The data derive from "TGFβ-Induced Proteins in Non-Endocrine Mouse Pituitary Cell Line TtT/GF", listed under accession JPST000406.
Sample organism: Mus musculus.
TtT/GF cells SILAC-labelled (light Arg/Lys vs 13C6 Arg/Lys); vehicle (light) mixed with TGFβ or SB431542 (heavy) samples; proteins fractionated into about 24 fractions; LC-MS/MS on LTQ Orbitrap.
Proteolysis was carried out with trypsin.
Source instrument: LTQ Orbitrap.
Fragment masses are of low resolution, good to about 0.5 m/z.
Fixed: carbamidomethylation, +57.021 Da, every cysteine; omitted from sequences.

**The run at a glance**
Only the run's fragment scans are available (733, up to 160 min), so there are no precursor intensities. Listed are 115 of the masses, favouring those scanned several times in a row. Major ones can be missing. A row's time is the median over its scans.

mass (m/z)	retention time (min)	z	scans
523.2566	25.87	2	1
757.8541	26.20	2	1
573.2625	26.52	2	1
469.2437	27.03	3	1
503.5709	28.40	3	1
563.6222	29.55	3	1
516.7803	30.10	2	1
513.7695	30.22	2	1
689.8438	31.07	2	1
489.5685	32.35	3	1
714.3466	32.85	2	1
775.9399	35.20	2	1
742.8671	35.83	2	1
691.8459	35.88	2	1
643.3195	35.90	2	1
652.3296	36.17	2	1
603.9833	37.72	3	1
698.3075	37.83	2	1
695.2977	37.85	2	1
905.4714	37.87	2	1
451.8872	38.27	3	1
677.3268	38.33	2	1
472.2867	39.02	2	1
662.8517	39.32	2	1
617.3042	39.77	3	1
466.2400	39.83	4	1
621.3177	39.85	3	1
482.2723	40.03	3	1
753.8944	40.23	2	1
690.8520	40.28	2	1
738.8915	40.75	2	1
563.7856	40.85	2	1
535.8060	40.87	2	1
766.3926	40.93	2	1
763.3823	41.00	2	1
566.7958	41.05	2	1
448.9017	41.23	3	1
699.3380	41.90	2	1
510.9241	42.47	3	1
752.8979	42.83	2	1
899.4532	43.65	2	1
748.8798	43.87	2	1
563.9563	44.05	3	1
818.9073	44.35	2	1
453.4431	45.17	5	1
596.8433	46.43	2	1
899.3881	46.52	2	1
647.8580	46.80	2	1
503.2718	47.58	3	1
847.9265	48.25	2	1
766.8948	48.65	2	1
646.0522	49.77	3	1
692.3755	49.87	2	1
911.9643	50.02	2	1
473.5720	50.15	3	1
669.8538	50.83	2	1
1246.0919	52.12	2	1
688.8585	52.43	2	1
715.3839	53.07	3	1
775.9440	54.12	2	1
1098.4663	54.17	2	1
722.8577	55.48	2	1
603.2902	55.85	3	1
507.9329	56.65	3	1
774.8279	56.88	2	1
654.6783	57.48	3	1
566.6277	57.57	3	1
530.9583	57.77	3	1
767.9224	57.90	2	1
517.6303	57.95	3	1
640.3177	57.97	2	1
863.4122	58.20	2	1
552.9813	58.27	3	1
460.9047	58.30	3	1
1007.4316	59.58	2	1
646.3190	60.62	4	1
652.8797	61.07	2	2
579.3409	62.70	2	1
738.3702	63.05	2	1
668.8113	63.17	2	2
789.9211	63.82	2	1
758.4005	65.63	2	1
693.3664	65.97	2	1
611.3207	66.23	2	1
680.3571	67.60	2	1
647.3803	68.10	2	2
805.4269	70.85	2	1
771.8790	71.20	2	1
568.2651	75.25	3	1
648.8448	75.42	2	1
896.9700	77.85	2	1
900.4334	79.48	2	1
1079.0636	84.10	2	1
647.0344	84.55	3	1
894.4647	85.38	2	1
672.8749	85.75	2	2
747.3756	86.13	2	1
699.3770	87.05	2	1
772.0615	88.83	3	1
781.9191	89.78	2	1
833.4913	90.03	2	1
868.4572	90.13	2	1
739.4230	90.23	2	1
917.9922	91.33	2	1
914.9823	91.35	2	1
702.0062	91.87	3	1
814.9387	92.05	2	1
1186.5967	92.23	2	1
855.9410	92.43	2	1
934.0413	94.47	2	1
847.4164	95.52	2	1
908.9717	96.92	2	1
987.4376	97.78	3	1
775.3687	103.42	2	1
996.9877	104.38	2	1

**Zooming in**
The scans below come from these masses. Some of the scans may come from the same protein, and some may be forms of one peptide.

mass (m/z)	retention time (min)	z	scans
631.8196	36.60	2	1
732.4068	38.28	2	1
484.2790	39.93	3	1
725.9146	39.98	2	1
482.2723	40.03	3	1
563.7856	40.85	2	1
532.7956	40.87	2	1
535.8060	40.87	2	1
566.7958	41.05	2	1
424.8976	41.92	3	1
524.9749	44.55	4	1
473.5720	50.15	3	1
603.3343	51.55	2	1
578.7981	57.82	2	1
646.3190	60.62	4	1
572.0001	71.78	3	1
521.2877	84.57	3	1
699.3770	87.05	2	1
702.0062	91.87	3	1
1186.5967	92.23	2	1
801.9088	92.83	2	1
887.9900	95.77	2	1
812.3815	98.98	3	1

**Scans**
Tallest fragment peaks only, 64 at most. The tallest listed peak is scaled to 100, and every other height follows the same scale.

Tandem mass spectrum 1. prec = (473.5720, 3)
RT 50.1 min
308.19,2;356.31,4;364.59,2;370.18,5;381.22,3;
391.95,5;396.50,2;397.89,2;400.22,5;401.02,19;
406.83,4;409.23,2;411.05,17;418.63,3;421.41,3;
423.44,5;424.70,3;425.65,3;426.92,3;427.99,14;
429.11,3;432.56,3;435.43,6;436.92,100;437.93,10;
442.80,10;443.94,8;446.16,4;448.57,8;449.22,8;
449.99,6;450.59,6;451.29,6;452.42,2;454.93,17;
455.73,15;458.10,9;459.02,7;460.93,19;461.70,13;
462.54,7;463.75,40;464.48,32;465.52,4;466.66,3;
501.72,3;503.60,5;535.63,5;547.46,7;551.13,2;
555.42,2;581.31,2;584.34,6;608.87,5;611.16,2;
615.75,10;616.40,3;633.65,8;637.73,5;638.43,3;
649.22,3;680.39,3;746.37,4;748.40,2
Best match: GMHYLHMEAPVK[Label:13C(6)] (probable)
Protein: Mitogen-activated protein kinase kinase kinase 20 (Map3k20, Q9ESL4)
Assignments: y6+ at 680.39 | y10++ at 615.75 | y10+++ at 411.05 | y11+++ at 454.93

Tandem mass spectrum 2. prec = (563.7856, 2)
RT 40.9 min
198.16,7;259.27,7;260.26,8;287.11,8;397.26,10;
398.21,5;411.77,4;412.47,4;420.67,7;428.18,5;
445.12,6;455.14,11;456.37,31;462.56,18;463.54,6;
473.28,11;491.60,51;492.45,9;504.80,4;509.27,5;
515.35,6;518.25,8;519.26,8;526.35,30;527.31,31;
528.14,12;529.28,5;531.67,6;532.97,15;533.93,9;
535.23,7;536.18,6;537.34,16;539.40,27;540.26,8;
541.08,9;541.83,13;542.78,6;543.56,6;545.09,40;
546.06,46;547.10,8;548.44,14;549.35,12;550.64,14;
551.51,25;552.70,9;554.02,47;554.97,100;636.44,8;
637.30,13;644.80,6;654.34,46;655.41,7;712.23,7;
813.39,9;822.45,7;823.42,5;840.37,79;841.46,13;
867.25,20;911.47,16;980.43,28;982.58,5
Best match: GSAAWQEHLK (confident)
Protein: Bifunctional glutamate/proline--tRNA ligase (Eprs1, Q8CGC7)
Assignments: y2+ at 260.26 | y3+ at 397.26 | y4+ at 526.35 | y5+ at 654.34 | y6+ at 840.37 | y6++ at 420.67 | y7+ at 911.47 | y7++ at 456.37 | y8+ at 982.58 | y8++ at 491.60 | y9++ at 535.23 | b4+ at 287.11 | b5+ at 473.28 | b8+ at 867.25 | b9+ at 980.43 | y4-NH3+ at 509.27 | y5-H2O+ at 636.44 | y5-NH3+ at 637.30 | y6-H2O+ at 822.45 | b3-H2O+ at 198.16 | b5-H2O+ at 455.14 | b7-H2O+ at 712.23 | precursor-H2O++ at 554.97 | y5+ 13C at 655.41 | y6+ 13C at 841.46

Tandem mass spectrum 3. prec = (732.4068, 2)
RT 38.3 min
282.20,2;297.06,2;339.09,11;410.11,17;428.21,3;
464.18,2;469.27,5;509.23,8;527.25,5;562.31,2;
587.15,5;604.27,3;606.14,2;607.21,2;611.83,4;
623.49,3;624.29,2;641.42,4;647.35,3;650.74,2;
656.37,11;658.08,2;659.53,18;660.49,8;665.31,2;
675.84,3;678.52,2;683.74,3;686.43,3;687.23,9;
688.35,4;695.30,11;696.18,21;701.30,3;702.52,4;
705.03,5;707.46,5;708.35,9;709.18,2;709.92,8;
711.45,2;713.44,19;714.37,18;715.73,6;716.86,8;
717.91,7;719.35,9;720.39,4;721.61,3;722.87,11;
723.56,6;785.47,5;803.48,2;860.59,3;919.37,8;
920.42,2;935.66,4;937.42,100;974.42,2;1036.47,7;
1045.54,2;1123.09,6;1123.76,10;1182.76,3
Best match: IGAVSVPVHNAHEK[Label:13C(6)] (confident)
Protein: von Willebrand factor A domain-containing protein 8 (Vwa8, Q8CC88)
Assignments: y2+ at 282.20 | y5+ at 604.27 | y8+ at 937.42 | y8++ at 469.27 | y9+ at 1036.47 | y10+ at 1123.76 | y11++ at 611.83 | y13++ at 675.84 | b5+ at 428.21 | b6+ at 527.25 | b9+ at 860.59 | b11+ at 1045.54 | b12+ at 1182.76 | b13++ at 656.37 | y8-H2O+ at 919.37 | b5-H2O+ at 410.11 | b6-H2O+ at 509.23

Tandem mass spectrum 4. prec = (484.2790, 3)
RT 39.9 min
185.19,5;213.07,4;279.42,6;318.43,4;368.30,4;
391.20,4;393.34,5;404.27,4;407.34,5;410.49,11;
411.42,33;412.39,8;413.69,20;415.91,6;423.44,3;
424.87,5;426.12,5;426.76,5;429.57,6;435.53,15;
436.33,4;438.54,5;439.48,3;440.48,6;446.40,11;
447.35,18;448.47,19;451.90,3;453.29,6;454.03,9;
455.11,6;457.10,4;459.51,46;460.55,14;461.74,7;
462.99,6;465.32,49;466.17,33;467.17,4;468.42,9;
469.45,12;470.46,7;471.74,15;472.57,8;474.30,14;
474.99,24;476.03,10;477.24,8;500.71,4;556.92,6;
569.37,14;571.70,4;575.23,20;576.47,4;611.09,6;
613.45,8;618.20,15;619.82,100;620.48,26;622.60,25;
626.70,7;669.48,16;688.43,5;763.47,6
Best match: IVTHAQLLEQHR[Label:13C(6)] (confident)
Protein: Multifunctional protein CAD (Cad, B2RQC6)
Assignments: y3+ at 446.40 | y4+ at 575.23 | y5+ at 688.43 | y7++ at 465.32 | y9++ at 569.37 | y10++ at 619.82 | y10+++ at 413.69 | y11++ at 669.48 | b2+ at 213.07 | b7+ at 763.47 | a2+ at 185.19

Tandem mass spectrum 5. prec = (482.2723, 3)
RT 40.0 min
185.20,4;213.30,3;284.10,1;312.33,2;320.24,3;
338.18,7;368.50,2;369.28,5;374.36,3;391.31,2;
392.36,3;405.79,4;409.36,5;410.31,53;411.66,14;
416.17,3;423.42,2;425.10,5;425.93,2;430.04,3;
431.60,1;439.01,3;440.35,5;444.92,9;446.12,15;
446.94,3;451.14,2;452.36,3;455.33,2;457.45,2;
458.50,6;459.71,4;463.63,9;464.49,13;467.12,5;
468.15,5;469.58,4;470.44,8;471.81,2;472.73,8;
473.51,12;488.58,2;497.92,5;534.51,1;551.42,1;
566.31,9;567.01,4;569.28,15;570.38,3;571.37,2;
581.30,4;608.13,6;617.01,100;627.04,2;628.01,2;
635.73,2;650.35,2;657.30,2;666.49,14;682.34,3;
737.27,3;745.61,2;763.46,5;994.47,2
Relative to scan 4, the neutral mass is about 6.02 Da lighter. Shared peaks include scan 4's b2+ and b7+. Moved by the same mass, divided by the ion's charge: scan 4's y3+ to 440.35, y4+ to 569.28, y5+ to 682.34, y9++ to 566.31, y10++ to 617.01.
Best match: IVTHAQLLEQHR (confident)
Protein: Multifunctional protein CAD (Cad, B2RQC6)
Assignments: y2+ at 312.33 | y3+ at 440.35 | y4+ at 569.28 | y5+ at 682.34 | y8+ at 994.47 | y8++ at 497.92 | y9++ at 566.31 | y10++ at 617.01 | y10+++ at 411.66 | y11++ at 666.49 | y11+++ at 444.92 | b2+ at 213.30 | b6+ at 650.35 | b7+ at 763.46 | a2+ at 185.20 | y4+ 13C at 570.38

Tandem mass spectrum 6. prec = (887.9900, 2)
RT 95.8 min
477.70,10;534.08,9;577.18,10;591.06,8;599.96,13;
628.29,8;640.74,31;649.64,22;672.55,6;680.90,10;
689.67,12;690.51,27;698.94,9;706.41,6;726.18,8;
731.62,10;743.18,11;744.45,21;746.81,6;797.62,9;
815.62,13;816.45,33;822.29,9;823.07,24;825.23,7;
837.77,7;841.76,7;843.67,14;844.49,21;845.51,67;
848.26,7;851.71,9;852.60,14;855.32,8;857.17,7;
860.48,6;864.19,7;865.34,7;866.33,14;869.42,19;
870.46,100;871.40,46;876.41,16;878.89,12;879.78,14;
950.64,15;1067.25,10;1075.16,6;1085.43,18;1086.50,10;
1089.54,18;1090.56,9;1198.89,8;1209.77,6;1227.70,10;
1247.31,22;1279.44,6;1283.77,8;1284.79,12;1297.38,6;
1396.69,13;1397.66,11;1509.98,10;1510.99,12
Best match: GTMTTGHNVADLVVILK[Label:13C(6)] (probable)
Protein: Interleukin enhancer-binding factor 2 (Ilf2, Q9CXY6)
Assignments: y6+ at 690.51 | y8+ at 876.41 | y10+ at 1089.54 | y12+ at 1283.77 | b11+ at 1085.43 | b12++ at 599.96 | b14+ at 1396.69 | b14++ at 698.94 | y6-H2O+ at 672.55 | y11-NH3+ at 1209.77 | b13-H2O+ at 1279.44 | precursor-H2O++ at 878.89 | b11+ 13C at 1086.50 | y10+ 13C at 1090.56 | b14+ 13C at 1397.66

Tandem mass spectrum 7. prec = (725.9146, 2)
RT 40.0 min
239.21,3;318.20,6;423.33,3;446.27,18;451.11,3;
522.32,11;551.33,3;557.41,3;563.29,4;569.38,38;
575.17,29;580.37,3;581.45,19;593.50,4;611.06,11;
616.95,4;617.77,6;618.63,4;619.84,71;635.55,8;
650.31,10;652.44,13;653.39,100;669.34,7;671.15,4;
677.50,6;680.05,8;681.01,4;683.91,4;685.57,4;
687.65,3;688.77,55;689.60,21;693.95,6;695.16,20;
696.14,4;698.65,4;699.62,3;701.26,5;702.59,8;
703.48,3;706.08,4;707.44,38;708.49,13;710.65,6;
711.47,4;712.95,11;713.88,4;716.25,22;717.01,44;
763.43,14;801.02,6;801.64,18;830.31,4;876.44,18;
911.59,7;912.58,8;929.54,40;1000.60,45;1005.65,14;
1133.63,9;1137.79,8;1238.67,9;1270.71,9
Same neutral mass as scan 4, in a different charge state and at about the same time. Shared peaks include scan 4's b7+, y3+, y4+, y9++, y10++ and y11++.
Best match: IVTHAQLLEQHR[Label:13C(6)] (confident)
Protein: Multifunctional protein CAD (Cad, B2RQC6)
Assignments: y2+ at 318.20 | y3+ at 446.27 | y4+ at 575.17 | y6+ at 801.64 | y7+ at 929.54 | y8+ at 1000.60 | y9++ at 569.38 | y10+ at 1238.67 | y10++ at 619.84 | y11++ at 669.34 | b5+ at 522.32 | b6+ at 650.31 | b7+ at 763.43 | b8+ at 876.44 | b9+ at 1005.65 | b10+ at 1133.63 | b11+ at 1270.71 | y7-H2O+ at 911.59 | y7-NH3+ at 912.58 | y10-H2O++ at 611.06 | a4+ at 423.33 | precursor-H2O++ at 717.01

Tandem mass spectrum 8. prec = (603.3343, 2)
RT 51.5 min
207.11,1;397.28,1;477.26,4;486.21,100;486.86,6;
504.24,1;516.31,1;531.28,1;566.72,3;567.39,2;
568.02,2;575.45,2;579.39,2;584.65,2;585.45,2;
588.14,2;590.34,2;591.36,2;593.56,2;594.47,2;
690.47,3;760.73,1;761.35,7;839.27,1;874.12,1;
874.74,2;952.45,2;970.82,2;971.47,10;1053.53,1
Best match: AYPLADAHLTK[Label:13C(6)] (confident)
Protein: NHP2-like protein 1 (Snu13, Q9D0T1)
Assignments: y5+ at 575.45 | y6+ at 690.47 | y7+ at 761.35 | y9+ at 971.47 | y9++ at 486.21 | precursor-H2O++ at 594.47

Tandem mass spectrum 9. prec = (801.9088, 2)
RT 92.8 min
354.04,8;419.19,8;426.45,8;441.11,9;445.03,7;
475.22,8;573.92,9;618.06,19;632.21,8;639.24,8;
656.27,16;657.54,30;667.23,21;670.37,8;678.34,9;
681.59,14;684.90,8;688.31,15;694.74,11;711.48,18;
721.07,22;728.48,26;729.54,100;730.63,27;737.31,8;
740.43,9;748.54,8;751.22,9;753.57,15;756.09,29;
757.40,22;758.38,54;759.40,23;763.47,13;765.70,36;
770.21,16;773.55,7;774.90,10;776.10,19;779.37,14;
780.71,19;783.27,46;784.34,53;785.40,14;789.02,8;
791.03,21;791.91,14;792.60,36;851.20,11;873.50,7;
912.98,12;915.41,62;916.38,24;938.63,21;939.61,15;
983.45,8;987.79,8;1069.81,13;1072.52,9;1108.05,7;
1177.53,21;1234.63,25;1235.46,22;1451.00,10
Best match: AVVVGFDPHFSYMK[Label:13C(6)] (confident)
Protein: Glycerol-3-phosphate phosphatase (Pgp, Q8CHP8)
Assignments: y7+ at 915.41 | y9+ at 1177.53 | y10+ at 1234.63 | y10++ at 618.06 | y11++ at 667.23 | b5+ at 426.45 | b7+ at 688.31 | b7-H2O+ at 670.37 | a8+ or y13-H2O++ at 757.40 | precursor-H2O++ at 792.60 | y7+ 13C at 916.38 | y10+ 13C at 1235.46

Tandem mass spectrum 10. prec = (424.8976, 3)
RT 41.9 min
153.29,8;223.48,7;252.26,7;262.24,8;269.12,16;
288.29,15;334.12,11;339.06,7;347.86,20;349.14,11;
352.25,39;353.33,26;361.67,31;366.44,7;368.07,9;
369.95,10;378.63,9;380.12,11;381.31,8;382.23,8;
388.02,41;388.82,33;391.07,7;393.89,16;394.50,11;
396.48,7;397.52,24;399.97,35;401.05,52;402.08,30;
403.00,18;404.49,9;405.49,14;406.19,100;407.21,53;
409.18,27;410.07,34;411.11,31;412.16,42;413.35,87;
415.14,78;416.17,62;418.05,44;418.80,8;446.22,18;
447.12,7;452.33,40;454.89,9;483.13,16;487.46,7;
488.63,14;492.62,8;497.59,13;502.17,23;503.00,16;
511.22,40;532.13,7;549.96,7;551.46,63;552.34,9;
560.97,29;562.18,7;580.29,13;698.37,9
Best match: GNHHEFVSLVK[Label:13C(6)] (confident)
Protein: Vacuolar protein sorting-associated protein 26B (Vps26b, Q8C0E2)
Assignments: y1+ at 153.29 | y2+ at 252.26 | y4+ at 452.33 | y6+ at 698.37 | y8++ at 483.13 | y9+++ at 368.07 | y10+++ at 406.19 | b4+ at 446.22 | b5++ at 288.29 | b6++ at 361.67 | b8++ at 454.89 | b9++ at 511.22 | b10++ at 560.97 | y5+ or y9++ at 551.46 | b4+ 13C at 447.12

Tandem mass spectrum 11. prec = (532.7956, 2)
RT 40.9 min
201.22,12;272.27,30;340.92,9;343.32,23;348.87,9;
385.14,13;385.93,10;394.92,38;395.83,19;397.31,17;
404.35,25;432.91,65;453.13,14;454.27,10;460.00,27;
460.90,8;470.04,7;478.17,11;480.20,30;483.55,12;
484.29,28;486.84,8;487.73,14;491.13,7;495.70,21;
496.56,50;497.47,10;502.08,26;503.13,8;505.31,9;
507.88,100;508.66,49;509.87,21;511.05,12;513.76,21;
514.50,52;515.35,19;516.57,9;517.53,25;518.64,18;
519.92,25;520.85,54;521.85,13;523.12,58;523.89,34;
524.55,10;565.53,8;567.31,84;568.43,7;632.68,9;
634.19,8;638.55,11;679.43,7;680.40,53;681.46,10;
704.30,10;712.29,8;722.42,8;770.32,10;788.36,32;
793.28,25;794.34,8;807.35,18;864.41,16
Best match: AEALLSHAPR (confident)
Protein: Cyclin-dependent kinase 16 (Cdk16, Q04735)
Assignments: y3+ at 343.32 | y4+ at 480.20 | y5+ at 567.31 | y6+ at 680.40 | y6++ at 340.92 | y8+ at 864.41 | y8++ at 432.91 | b2+ at 201.22 | b4+ at 385.14 | b7+ at 722.42 | b7-H2O+ at 704.30 | y2+ or b3+ at 272.27 | y7++ or b8++ at 397.31 | b8+ or y7+ at 793.28 | y5+ 13C at 568.43 | y6+ 13C at 681.46

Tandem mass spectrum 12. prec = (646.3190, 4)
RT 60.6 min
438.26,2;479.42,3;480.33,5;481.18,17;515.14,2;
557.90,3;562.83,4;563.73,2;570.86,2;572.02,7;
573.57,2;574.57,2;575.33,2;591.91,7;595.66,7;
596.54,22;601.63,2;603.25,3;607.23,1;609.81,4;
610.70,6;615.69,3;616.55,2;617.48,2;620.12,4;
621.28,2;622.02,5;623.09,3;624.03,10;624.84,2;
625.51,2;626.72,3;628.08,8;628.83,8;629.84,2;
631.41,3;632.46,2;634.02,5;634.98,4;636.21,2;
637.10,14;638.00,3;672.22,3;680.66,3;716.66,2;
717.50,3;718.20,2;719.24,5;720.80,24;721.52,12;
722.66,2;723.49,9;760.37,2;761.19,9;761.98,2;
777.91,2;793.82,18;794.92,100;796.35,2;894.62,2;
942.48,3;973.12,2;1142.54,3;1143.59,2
Best match: TVTIENHPHLPPPPMCSVHPCR[Label:13C(6)] (confident)
Protein: Ubiquitin-like-conjugating enzyme ATG3 (Atg3, Q9CPX6)
Assignments: y3+ at 438.26 | y10++ at 624.03 | y12++ at 720.80 | y12+++ at 481.18 | y18+++ at 723.49 | y20+++ at 794.92 | b10+ at 1142.54 | b17+++ at 637.10 | y6+ or y19+++ at 761.19 | b10+ 13C at 1143.59

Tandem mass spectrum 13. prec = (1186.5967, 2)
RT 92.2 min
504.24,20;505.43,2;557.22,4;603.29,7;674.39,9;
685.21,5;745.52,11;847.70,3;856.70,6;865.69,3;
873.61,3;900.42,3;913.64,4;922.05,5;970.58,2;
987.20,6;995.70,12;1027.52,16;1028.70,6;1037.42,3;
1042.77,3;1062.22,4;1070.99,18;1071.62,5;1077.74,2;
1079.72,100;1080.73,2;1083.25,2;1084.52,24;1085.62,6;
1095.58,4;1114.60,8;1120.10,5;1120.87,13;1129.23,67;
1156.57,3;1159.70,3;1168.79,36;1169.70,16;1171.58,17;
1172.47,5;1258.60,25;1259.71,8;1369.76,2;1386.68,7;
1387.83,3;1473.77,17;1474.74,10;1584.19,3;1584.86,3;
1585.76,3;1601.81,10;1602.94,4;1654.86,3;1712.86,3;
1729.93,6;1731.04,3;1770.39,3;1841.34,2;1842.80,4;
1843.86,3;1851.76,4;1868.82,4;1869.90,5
Best match: DVPAFLQQSQSSGPGQAAVWHR[Label:13C(6)] (confident)
Protein: 26S proteasome non-ATPase regulatory subunit 13 (Psmd13, Q9WVJ2)
Assignments: y3+ at 504.24 | y4+ at 603.29 | y5+ at 674.39 | y6+ at 745.52 | y7+ at 873.61 | y9+ at 1027.52 | y10+ at 1084.52 | y11+ at 1171.58 | y12+ at 1258.60 | y13+ at 1386.68 | y14+ at 1473.77 | y15+ at 1601.81 | y16+ at 1729.93 | y17++ at 922.05 | y18++ at 995.70 | y20++ at 1079.72 | y21++ at 1129.23 | b10+ at 1114.60 | b19+ at 1868.82 | y16-NH3+ at 1712.86 | y20-H2O++ or y20-NH3++ at 1070.99 | y3+ 13C at 505.43 | y9+ 13C at 1028.70 | y10+ 13C at 1085.62 | y11+ 13C at 1172.47 | y12+ 13C at 1259.71 | y13+ 13C at 1387.83 | y14+ 13C at 1474.74 | y15+ 13C at 1602.94 | y16+ 13C at 1731.04 | b19+ 13C at 1869.90

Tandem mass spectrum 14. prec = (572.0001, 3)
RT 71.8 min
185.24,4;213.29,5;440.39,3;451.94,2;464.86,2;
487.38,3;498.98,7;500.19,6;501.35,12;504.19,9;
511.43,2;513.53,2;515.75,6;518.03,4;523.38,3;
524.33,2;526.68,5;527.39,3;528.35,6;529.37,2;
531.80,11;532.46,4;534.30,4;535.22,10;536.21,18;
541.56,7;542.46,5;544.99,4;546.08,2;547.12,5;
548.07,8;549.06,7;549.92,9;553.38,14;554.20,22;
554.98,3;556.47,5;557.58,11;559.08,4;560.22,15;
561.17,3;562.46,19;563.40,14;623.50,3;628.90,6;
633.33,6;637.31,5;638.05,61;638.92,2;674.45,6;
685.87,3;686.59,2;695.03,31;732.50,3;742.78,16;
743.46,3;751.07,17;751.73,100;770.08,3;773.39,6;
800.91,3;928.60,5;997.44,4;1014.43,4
Best match: IVLNPDK[Label:13C(6)]PVVEWHR[Label:13C(6)] (confident)
Protein: ADP-dependent glucokinase (Adpgk, Q8VDL4)
Assignments: y3+ at 504.19 | y4+ at 633.33 | y5+ at 732.50 | y7+ at 928.60 | y7++ at 464.86 | y8++ at 531.80 | y10++ at 638.05 | y11++ at 695.03 | y12++ at 751.73 | y12+++ at 501.35 | y13++ at 800.91 | b2+ at 213.29 | b4+ at 440.39 | b10++ at 541.56 | a2+ at 185.24 | y12-H2O++ or y12-NH3++ at 742.78

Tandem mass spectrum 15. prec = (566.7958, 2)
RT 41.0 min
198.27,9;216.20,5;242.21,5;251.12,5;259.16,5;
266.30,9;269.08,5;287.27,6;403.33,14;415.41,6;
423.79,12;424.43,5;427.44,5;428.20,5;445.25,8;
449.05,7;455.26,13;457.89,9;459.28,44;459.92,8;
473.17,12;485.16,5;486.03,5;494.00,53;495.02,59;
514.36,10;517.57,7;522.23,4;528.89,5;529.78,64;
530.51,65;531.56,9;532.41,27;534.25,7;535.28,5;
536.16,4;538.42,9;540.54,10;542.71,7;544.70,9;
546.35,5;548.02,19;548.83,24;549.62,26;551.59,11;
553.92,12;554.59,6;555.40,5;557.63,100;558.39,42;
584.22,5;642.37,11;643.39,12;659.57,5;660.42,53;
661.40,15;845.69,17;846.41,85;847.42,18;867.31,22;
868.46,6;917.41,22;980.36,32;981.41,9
Compared with scan 2, this peptide measures about 6.02 Da heavier. The peaks in common include that scan's b5+, b8+ and b9+. Shifted by that mass: scan 2's y2+ to 266.30, y3+ to 403.33, y4+ to 532.41, y5+ to 660.42, y6+ to 846.41.
Best match: GSAAWQEHLK[Label:13C(6)] (confident)
Protein: Bifunctional glutamate/proline--tRNA ligase (Eprs1, Q8CGC7)
Assignments: y2+ at 266.30 | y3+ at 403.33 | y4+ at 532.41 | y5+ at 660.42 | y6+ at 846.41 | y6++ at 423.79 | y7+ at 917.41 | y7++ at 459.28 | y8++ at 495.02 | y9++ at 538.42 | b3+ at 216.20 | b5+ at 473.17 | b8+ at 867.31 | b9+ at 980.36 | y4-H2O+ at 514.36 | y5-H2O+ at 642.37 | y5-NH3+ at 643.39 | b4-H2O+ at 269.08 | b5-H2O+ at 455.26 | b6-NH3+ at 584.22 | a4+ at 259.16 | precursor-H2O++ at 557.63 | y5+ 13C at 661.40 | y6+ 13C at 847.42 | b8+ 13C at 868.46 | b9+ 13C at 981.41

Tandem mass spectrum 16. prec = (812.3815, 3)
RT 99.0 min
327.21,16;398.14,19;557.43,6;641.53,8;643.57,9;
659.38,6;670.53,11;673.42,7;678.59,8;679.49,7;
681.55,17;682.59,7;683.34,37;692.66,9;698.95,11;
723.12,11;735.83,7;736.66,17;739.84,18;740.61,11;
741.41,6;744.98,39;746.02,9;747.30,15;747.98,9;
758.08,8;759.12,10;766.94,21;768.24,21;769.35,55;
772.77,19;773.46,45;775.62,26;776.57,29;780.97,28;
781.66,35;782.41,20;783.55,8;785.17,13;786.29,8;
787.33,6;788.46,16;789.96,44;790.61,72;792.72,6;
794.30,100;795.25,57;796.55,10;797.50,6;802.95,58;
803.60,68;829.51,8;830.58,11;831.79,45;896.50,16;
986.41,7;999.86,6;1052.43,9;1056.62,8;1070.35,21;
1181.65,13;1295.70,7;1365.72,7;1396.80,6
Best match: IESDAQEPAEPEDDLDIMLGNK[Label:13C(6)] (probable)
Protein: Eukaryotic translation initiation factor 2 subunit 2 (Eif2s2, Q99L45)
Assignments: y6+ at 681.55 | y7+ at 796.55 | y12+ at 1365.72 | y12++ at 683.34 | y13++ at 747.98 | y15++ at 831.79 | y16++ at 896.50 | b7+ at 773.46 | b19++ at 1056.62 | b10-H2O+ at 1052.43 | y6+ 13C at 682.59 | y7+ 13C at 797.50

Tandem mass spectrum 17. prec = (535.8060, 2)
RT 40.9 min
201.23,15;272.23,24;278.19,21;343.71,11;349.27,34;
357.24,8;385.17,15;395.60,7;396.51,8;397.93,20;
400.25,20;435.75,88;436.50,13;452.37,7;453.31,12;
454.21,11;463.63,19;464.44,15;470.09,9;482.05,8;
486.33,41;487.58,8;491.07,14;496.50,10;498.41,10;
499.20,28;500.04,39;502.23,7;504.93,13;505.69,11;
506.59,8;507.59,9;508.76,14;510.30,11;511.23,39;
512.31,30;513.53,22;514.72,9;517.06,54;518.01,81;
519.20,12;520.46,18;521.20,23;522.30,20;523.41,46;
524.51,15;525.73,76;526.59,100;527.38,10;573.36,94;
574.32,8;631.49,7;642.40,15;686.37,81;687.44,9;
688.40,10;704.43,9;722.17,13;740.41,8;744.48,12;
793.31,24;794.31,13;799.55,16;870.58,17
Relative to scan 11, this peptide measures about 6.02 Da heavier. Recurring here: scan 11's b2+ and b4+. Shifted by that mass, divided by the ion's charge: that scan's y3+ to 349.27, y4+ to 486.33, y5+ to 573.36, y6+ to 686.37, y6++ to 343.71.
Best match: AEALLSHAPR[Label:13C(6)] (confident)
Protein: Cyclin-dependent kinase 16 (Cdk16, Q04735)
Assignments: y2+ at 278.19 | y3+ at 349.27 | y4+ at 486.33 | y5+ at 573.36 | y6+ at 686.37 | y6++ at 343.71 | y7+ at 799.55 | y7++ at 400.25 | y8+ at 870.58 | y8++ at 435.75 | b2+ at 201.23 | b3+ at 272.23 | b4+ at 385.17 | b5+ at 498.41 | b7-H2O+ at 704.43 | a4+ at 357.24 | precursor-H2O++ at 526.59 | y5+ 13C at 574.32 | y6+ 13C at 687.44

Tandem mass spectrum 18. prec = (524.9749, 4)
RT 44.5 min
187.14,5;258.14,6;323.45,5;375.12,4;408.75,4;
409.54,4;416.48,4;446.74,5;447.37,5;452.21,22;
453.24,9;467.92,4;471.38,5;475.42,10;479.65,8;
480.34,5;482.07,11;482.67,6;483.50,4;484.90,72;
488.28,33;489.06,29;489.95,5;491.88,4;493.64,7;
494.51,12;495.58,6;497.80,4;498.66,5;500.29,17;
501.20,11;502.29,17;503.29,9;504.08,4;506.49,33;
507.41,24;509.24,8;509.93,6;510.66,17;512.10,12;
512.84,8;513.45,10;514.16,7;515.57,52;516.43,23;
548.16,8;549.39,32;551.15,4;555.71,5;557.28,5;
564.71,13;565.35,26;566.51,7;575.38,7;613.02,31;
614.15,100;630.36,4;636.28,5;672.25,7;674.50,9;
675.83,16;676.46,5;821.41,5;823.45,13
Best match: AWGHPCEMCPAQPHPCR[Label:13C(6)] (confident)
Protein: Fibrillin-1 (Fbn1, Q61554)
Assignments: y4+ at 575.38 | y5+ at 672.25 | y8++ at 484.90 | y9++ at 564.71 | y10++ at 630.36 | y13++ at 823.45 | b2+ at 258.14 | b4+ at 452.21 | b5+ or y13+++ at 549.39 | y15+++ or b10++ at 614.15

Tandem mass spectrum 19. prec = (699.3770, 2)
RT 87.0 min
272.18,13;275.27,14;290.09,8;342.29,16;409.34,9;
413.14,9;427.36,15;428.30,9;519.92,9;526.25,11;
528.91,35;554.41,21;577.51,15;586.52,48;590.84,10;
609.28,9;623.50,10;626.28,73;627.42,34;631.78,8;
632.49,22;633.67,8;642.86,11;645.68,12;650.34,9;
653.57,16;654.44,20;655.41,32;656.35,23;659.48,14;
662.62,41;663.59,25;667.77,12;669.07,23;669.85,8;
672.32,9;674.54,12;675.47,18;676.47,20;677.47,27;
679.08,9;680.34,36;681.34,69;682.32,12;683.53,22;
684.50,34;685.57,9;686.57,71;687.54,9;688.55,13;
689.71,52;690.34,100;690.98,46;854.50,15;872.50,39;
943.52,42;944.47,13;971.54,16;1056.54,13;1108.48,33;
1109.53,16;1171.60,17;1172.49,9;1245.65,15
Best match: ILDIACWVHHK[Label:13C(6)] (confident)
Protein: Cathepsin D (Ctsd, P18242)
Assignments: y3+ at 427.36 | y6+ at 872.50 | y7+ at 943.52 | y8+ at 1056.54 | y8++ at 528.91 | y9+ at 1171.60 | y9++ at 586.52 | y10++ at 642.86 | b3+ at 342.29 | b8+ at 971.54 | b9+ at 1108.48 | b10+ at 1245.65 | b10++ at 623.50 | y2-H2O+ at 272.18 | y3-H2O+ at 409.34 | b7-H2O+ at 854.50 | y4+ or b5+ at 526.25 | precursor-H2O++ at 690.34 | y7+ 13C at 944.47 | b9+ 13C at 1109.53 | y9+ 13C at 1172.49

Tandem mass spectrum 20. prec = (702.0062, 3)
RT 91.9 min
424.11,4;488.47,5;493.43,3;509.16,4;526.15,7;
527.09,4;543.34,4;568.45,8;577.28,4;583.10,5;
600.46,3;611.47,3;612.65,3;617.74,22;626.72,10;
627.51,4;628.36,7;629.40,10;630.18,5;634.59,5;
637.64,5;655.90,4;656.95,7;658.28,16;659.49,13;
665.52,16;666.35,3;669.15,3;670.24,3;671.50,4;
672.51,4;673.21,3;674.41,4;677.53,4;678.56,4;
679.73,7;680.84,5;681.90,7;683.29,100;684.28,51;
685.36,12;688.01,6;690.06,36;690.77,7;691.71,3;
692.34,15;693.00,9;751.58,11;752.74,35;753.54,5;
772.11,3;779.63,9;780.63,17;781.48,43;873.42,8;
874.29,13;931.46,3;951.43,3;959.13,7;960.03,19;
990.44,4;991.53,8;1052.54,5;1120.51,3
Best match: GQGNWGPPGGEMTFSIPTHK[Label:13C(6)] (probable)
Protein: Far upstream element-binding protein 2 (Khsrp, Q3U0V1)
Assignments: y12++ at 655.90 | y15++ at 781.48 | y16++ at 874.29 | y17++ at 931.46 | y18++ at 960.03 | y19+++ at 683.29 | b5+ at 543.34 | y14++ or b15++ at 752.74

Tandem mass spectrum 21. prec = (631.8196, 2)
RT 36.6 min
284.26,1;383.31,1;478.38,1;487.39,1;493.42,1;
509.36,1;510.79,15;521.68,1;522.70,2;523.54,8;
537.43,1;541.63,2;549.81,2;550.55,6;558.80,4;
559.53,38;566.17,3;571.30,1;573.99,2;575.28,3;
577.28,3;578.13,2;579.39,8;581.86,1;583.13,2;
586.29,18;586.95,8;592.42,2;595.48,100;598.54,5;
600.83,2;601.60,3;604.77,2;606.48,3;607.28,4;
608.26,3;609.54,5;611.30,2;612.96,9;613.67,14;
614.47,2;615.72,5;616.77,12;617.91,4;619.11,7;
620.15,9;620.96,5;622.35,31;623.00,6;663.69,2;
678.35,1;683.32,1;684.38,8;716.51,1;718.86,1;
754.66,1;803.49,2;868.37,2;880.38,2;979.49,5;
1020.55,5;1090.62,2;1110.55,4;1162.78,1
Best match: LEGCSHPVVMK[Label:13C(6)] (probable)
Protein: RNA polymerase II subunit A C-terminal domain phosphatase (Ctdp1, Q7TSG2)
Assignments: y5+ at 579.39 | y7+ at 803.49 | y9+ at 1020.55 | y9++ at 510.79 | y10++ at 575.28 | b6+ at 684.38 | b8+ at 880.38 | b9+ at 979.49 | b10+ at 1110.55 | precursor-H2O++ at 622.35

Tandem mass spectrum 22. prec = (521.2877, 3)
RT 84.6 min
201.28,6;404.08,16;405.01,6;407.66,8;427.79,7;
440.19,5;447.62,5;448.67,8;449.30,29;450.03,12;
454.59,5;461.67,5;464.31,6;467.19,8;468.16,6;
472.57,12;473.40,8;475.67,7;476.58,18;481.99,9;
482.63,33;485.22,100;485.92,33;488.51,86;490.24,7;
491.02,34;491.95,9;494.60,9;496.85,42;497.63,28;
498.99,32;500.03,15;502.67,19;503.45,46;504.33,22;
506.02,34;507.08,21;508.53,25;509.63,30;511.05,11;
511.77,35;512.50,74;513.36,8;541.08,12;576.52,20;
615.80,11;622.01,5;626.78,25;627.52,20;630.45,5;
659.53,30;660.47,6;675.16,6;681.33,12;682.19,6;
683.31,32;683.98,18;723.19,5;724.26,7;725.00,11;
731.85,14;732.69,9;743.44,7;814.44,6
Best match: unassigned

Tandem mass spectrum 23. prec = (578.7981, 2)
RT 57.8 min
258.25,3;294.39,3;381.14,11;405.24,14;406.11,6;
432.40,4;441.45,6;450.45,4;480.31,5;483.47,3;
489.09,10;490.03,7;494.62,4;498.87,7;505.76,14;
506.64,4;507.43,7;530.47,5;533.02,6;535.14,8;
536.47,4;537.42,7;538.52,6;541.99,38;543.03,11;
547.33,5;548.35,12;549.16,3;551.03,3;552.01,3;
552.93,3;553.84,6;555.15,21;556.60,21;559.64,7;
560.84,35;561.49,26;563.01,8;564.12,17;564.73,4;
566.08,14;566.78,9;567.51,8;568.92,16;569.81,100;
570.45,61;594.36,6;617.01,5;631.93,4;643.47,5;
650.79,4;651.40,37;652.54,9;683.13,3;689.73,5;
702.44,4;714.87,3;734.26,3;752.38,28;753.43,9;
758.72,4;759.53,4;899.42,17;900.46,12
Best match: CPFTGNVSIR[Label:13C(6)] (confident)
Protein: Small ribosomal subunit protein uS17 (Rps11, P62281)
Assignments: y3+ at 381.14 | y4+ at 480.31 | y5+ at 594.36 | y6+ at 651.40 | y7+ at 752.38 | y8+ at 899.42 | b3+ at 405.24 | b5+ at 563.01 | a5+ at 535.14 | precursor-H2O++ at 569.81 | y6+ 13C at 652.54 | y7+ 13C at 753.43 | y8+ 13C at 900.46

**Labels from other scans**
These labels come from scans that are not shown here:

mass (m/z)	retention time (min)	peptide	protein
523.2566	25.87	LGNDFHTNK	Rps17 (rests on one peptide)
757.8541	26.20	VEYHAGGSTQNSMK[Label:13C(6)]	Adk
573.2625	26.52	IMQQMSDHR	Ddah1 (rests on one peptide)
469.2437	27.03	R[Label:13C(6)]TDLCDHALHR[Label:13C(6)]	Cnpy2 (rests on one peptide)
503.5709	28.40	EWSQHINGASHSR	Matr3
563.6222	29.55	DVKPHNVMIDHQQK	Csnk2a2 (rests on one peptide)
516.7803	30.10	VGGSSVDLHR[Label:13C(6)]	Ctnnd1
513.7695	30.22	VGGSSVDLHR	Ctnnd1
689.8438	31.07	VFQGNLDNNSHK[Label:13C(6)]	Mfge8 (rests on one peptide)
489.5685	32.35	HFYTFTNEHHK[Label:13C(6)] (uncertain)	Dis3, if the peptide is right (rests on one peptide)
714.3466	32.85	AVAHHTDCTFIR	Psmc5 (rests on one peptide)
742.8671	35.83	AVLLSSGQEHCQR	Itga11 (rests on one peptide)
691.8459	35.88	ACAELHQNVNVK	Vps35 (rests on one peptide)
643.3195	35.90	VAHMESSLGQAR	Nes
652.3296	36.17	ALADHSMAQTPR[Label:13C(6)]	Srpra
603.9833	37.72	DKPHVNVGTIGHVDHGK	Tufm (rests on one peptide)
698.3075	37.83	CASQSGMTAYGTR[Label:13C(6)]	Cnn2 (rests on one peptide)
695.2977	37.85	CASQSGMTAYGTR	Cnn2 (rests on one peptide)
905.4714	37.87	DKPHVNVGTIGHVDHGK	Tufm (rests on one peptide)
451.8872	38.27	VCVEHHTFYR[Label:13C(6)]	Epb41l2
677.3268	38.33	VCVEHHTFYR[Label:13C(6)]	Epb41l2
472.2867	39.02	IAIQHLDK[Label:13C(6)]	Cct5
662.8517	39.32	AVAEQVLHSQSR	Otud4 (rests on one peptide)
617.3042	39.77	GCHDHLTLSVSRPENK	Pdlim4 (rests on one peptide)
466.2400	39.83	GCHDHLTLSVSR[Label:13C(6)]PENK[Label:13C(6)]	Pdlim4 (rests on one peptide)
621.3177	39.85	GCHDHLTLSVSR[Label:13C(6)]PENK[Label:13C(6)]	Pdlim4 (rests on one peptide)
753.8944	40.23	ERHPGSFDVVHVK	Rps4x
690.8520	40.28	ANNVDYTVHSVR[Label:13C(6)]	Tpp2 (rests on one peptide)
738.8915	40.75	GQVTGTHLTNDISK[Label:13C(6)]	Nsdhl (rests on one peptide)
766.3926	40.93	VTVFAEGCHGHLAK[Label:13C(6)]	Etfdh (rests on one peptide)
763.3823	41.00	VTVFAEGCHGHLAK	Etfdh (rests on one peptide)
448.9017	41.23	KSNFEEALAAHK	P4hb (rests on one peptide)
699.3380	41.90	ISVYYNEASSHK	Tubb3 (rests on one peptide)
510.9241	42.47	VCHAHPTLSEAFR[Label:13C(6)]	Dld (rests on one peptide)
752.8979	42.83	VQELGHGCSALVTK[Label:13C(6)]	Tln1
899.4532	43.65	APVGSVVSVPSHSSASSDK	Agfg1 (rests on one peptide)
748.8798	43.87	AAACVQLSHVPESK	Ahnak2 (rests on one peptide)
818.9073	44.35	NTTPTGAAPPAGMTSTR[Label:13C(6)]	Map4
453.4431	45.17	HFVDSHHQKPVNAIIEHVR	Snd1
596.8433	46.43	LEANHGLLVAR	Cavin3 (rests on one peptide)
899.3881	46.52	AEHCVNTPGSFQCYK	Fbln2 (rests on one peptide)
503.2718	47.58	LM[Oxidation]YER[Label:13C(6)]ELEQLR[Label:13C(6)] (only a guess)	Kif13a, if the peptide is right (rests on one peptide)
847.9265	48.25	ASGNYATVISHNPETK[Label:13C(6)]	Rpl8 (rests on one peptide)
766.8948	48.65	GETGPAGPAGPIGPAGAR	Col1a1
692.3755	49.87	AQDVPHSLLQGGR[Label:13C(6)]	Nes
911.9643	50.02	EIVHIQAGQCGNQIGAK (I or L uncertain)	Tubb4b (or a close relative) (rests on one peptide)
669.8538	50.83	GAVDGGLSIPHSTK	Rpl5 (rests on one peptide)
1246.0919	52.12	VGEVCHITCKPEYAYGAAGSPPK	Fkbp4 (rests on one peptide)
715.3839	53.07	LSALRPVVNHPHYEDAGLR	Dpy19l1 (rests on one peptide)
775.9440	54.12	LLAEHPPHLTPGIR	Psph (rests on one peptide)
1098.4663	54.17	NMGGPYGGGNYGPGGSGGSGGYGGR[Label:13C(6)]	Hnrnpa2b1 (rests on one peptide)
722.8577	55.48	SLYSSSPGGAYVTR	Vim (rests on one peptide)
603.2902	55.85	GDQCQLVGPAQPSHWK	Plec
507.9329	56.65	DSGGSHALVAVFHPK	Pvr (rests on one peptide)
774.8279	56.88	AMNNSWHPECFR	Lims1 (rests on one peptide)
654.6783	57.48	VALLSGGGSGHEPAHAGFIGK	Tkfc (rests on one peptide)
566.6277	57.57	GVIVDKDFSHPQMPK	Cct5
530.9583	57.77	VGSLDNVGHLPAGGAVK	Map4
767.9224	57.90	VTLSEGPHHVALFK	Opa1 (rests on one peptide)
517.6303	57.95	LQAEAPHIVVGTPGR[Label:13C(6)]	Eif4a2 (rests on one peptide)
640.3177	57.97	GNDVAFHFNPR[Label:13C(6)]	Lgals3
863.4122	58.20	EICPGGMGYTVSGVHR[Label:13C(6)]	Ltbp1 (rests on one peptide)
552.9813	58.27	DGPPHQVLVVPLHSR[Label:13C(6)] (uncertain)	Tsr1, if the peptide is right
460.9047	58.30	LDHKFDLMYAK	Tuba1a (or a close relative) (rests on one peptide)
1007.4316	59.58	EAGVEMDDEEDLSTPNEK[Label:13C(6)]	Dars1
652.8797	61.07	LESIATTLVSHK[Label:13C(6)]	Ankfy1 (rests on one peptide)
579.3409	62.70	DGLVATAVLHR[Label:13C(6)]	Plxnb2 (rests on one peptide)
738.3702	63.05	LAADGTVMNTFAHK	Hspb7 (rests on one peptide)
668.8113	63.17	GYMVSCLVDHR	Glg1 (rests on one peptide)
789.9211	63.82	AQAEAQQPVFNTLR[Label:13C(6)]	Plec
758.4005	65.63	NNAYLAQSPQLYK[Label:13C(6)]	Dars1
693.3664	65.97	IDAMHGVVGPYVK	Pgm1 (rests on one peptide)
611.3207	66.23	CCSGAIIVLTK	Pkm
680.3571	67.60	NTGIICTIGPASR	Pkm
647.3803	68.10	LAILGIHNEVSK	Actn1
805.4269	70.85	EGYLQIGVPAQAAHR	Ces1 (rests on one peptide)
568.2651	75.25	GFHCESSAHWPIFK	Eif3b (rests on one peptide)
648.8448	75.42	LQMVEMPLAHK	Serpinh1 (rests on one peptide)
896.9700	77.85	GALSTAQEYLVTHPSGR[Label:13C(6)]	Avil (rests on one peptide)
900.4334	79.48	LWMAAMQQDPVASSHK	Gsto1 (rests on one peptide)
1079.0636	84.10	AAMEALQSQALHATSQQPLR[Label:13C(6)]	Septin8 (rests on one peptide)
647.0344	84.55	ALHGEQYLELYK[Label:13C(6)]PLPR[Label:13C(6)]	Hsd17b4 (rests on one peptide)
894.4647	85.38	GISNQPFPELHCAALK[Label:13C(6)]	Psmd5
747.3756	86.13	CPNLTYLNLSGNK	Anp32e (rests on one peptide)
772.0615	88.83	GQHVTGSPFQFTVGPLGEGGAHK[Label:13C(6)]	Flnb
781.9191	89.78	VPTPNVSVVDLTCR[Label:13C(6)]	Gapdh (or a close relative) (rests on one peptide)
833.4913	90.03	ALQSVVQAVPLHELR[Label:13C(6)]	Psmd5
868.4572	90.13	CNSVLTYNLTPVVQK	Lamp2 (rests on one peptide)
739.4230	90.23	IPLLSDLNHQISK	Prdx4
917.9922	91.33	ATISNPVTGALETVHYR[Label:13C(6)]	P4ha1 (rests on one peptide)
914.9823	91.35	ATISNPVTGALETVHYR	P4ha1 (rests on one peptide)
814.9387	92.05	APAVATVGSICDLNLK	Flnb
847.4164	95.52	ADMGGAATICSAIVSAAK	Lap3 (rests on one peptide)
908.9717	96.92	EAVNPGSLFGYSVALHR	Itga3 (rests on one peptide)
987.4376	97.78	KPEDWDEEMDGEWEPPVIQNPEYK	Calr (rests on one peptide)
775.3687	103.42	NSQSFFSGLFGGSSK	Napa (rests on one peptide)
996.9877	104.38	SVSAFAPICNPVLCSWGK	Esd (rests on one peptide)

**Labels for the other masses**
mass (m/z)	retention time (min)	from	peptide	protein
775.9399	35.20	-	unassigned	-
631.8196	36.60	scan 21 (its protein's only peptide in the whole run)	LEGCSHPVVMK[Label:13C(6)]	Ctdp1 (rests on one peptide)
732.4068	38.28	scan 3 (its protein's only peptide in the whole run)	IGAVSVPVHNAHEK[Label:13C(6)]	Vwa8 (rests on one peptide)
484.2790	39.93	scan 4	IVTHAQLLEQHR[Label:13C(6)]	Cad
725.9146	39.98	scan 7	IVTHAQLLEQHR[Label:13C(6)]	Cad
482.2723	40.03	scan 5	IVTHAQLLEQHR	Cad
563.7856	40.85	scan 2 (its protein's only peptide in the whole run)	GSAAWQEHLK	Eprs1 (rests on one peptide)
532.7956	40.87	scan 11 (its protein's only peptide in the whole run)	AEALLSHAPR	Cdk16 (rests on one peptide)
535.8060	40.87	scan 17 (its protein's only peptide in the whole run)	AEALLSHAPR[Label:13C(6)]	Cdk16 (rests on one peptide)
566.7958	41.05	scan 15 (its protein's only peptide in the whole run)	GSAAWQEHLK[Label:13C(6)]	Eprs1 (rests on one peptide)
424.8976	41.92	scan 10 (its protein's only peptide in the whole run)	GNHHEFVSLVK[Label:13C(6)]	Vps26b (rests on one peptide)
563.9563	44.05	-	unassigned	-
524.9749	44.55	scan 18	AWGHPCEMCPAQPHPCR[Label:13C(6)]	Fbn1
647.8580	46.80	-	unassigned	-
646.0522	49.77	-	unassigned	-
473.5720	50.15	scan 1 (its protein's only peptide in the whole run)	GMHYLHMEAPVK[Label:13C(6)]	Map3k20 (rests on one peptide)
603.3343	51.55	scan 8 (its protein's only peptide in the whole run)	AYPLADAHLTK[Label:13C(6)]	Snu13 (rests on one peptide)
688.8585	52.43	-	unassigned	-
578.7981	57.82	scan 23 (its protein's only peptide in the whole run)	CPFTGNVSIR[Label:13C(6)]	Rps11 (rests on one peptide)
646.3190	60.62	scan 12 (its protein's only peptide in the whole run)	TVTIENHPHLPPPPMCSVHPCR[Label:13C(6)]	Atg3 (rests on one peptide)
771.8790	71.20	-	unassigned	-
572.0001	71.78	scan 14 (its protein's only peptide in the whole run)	IVLNPDK[Label:13C(6)]PVVEWHR[Label:13C(6)]	Adpgk (rests on one peptide)
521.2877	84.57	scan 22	unassigned	-
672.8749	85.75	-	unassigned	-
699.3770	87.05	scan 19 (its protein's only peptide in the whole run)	ILDIACWVHHK[Label:13C(6)]	Ctsd (rests on one peptide)
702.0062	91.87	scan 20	GQGNWGPPGGEMTFSIPTHK[Label:13C(6)]	Khsrp
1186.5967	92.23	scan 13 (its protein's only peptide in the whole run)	DVPAFLQQSQSSGPGQAAVWHR[Label:13C(6)]	Psmd13 (rests on one peptide)
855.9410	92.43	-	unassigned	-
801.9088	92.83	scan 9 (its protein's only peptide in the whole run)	AVVVGFDPHFSYMK[Label:13C(6)]	Pgp (rests on one peptide)
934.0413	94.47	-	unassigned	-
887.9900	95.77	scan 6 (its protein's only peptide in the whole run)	GTMTTGHNVADLVVILK[Label:13C(6)]	Ilf2 (rests on one peptide)
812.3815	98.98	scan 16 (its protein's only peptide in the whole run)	IESDAQEPAEPEDDLDIMLGNK[Label:13C(6)]	Eif2s2 (rests on one peptide)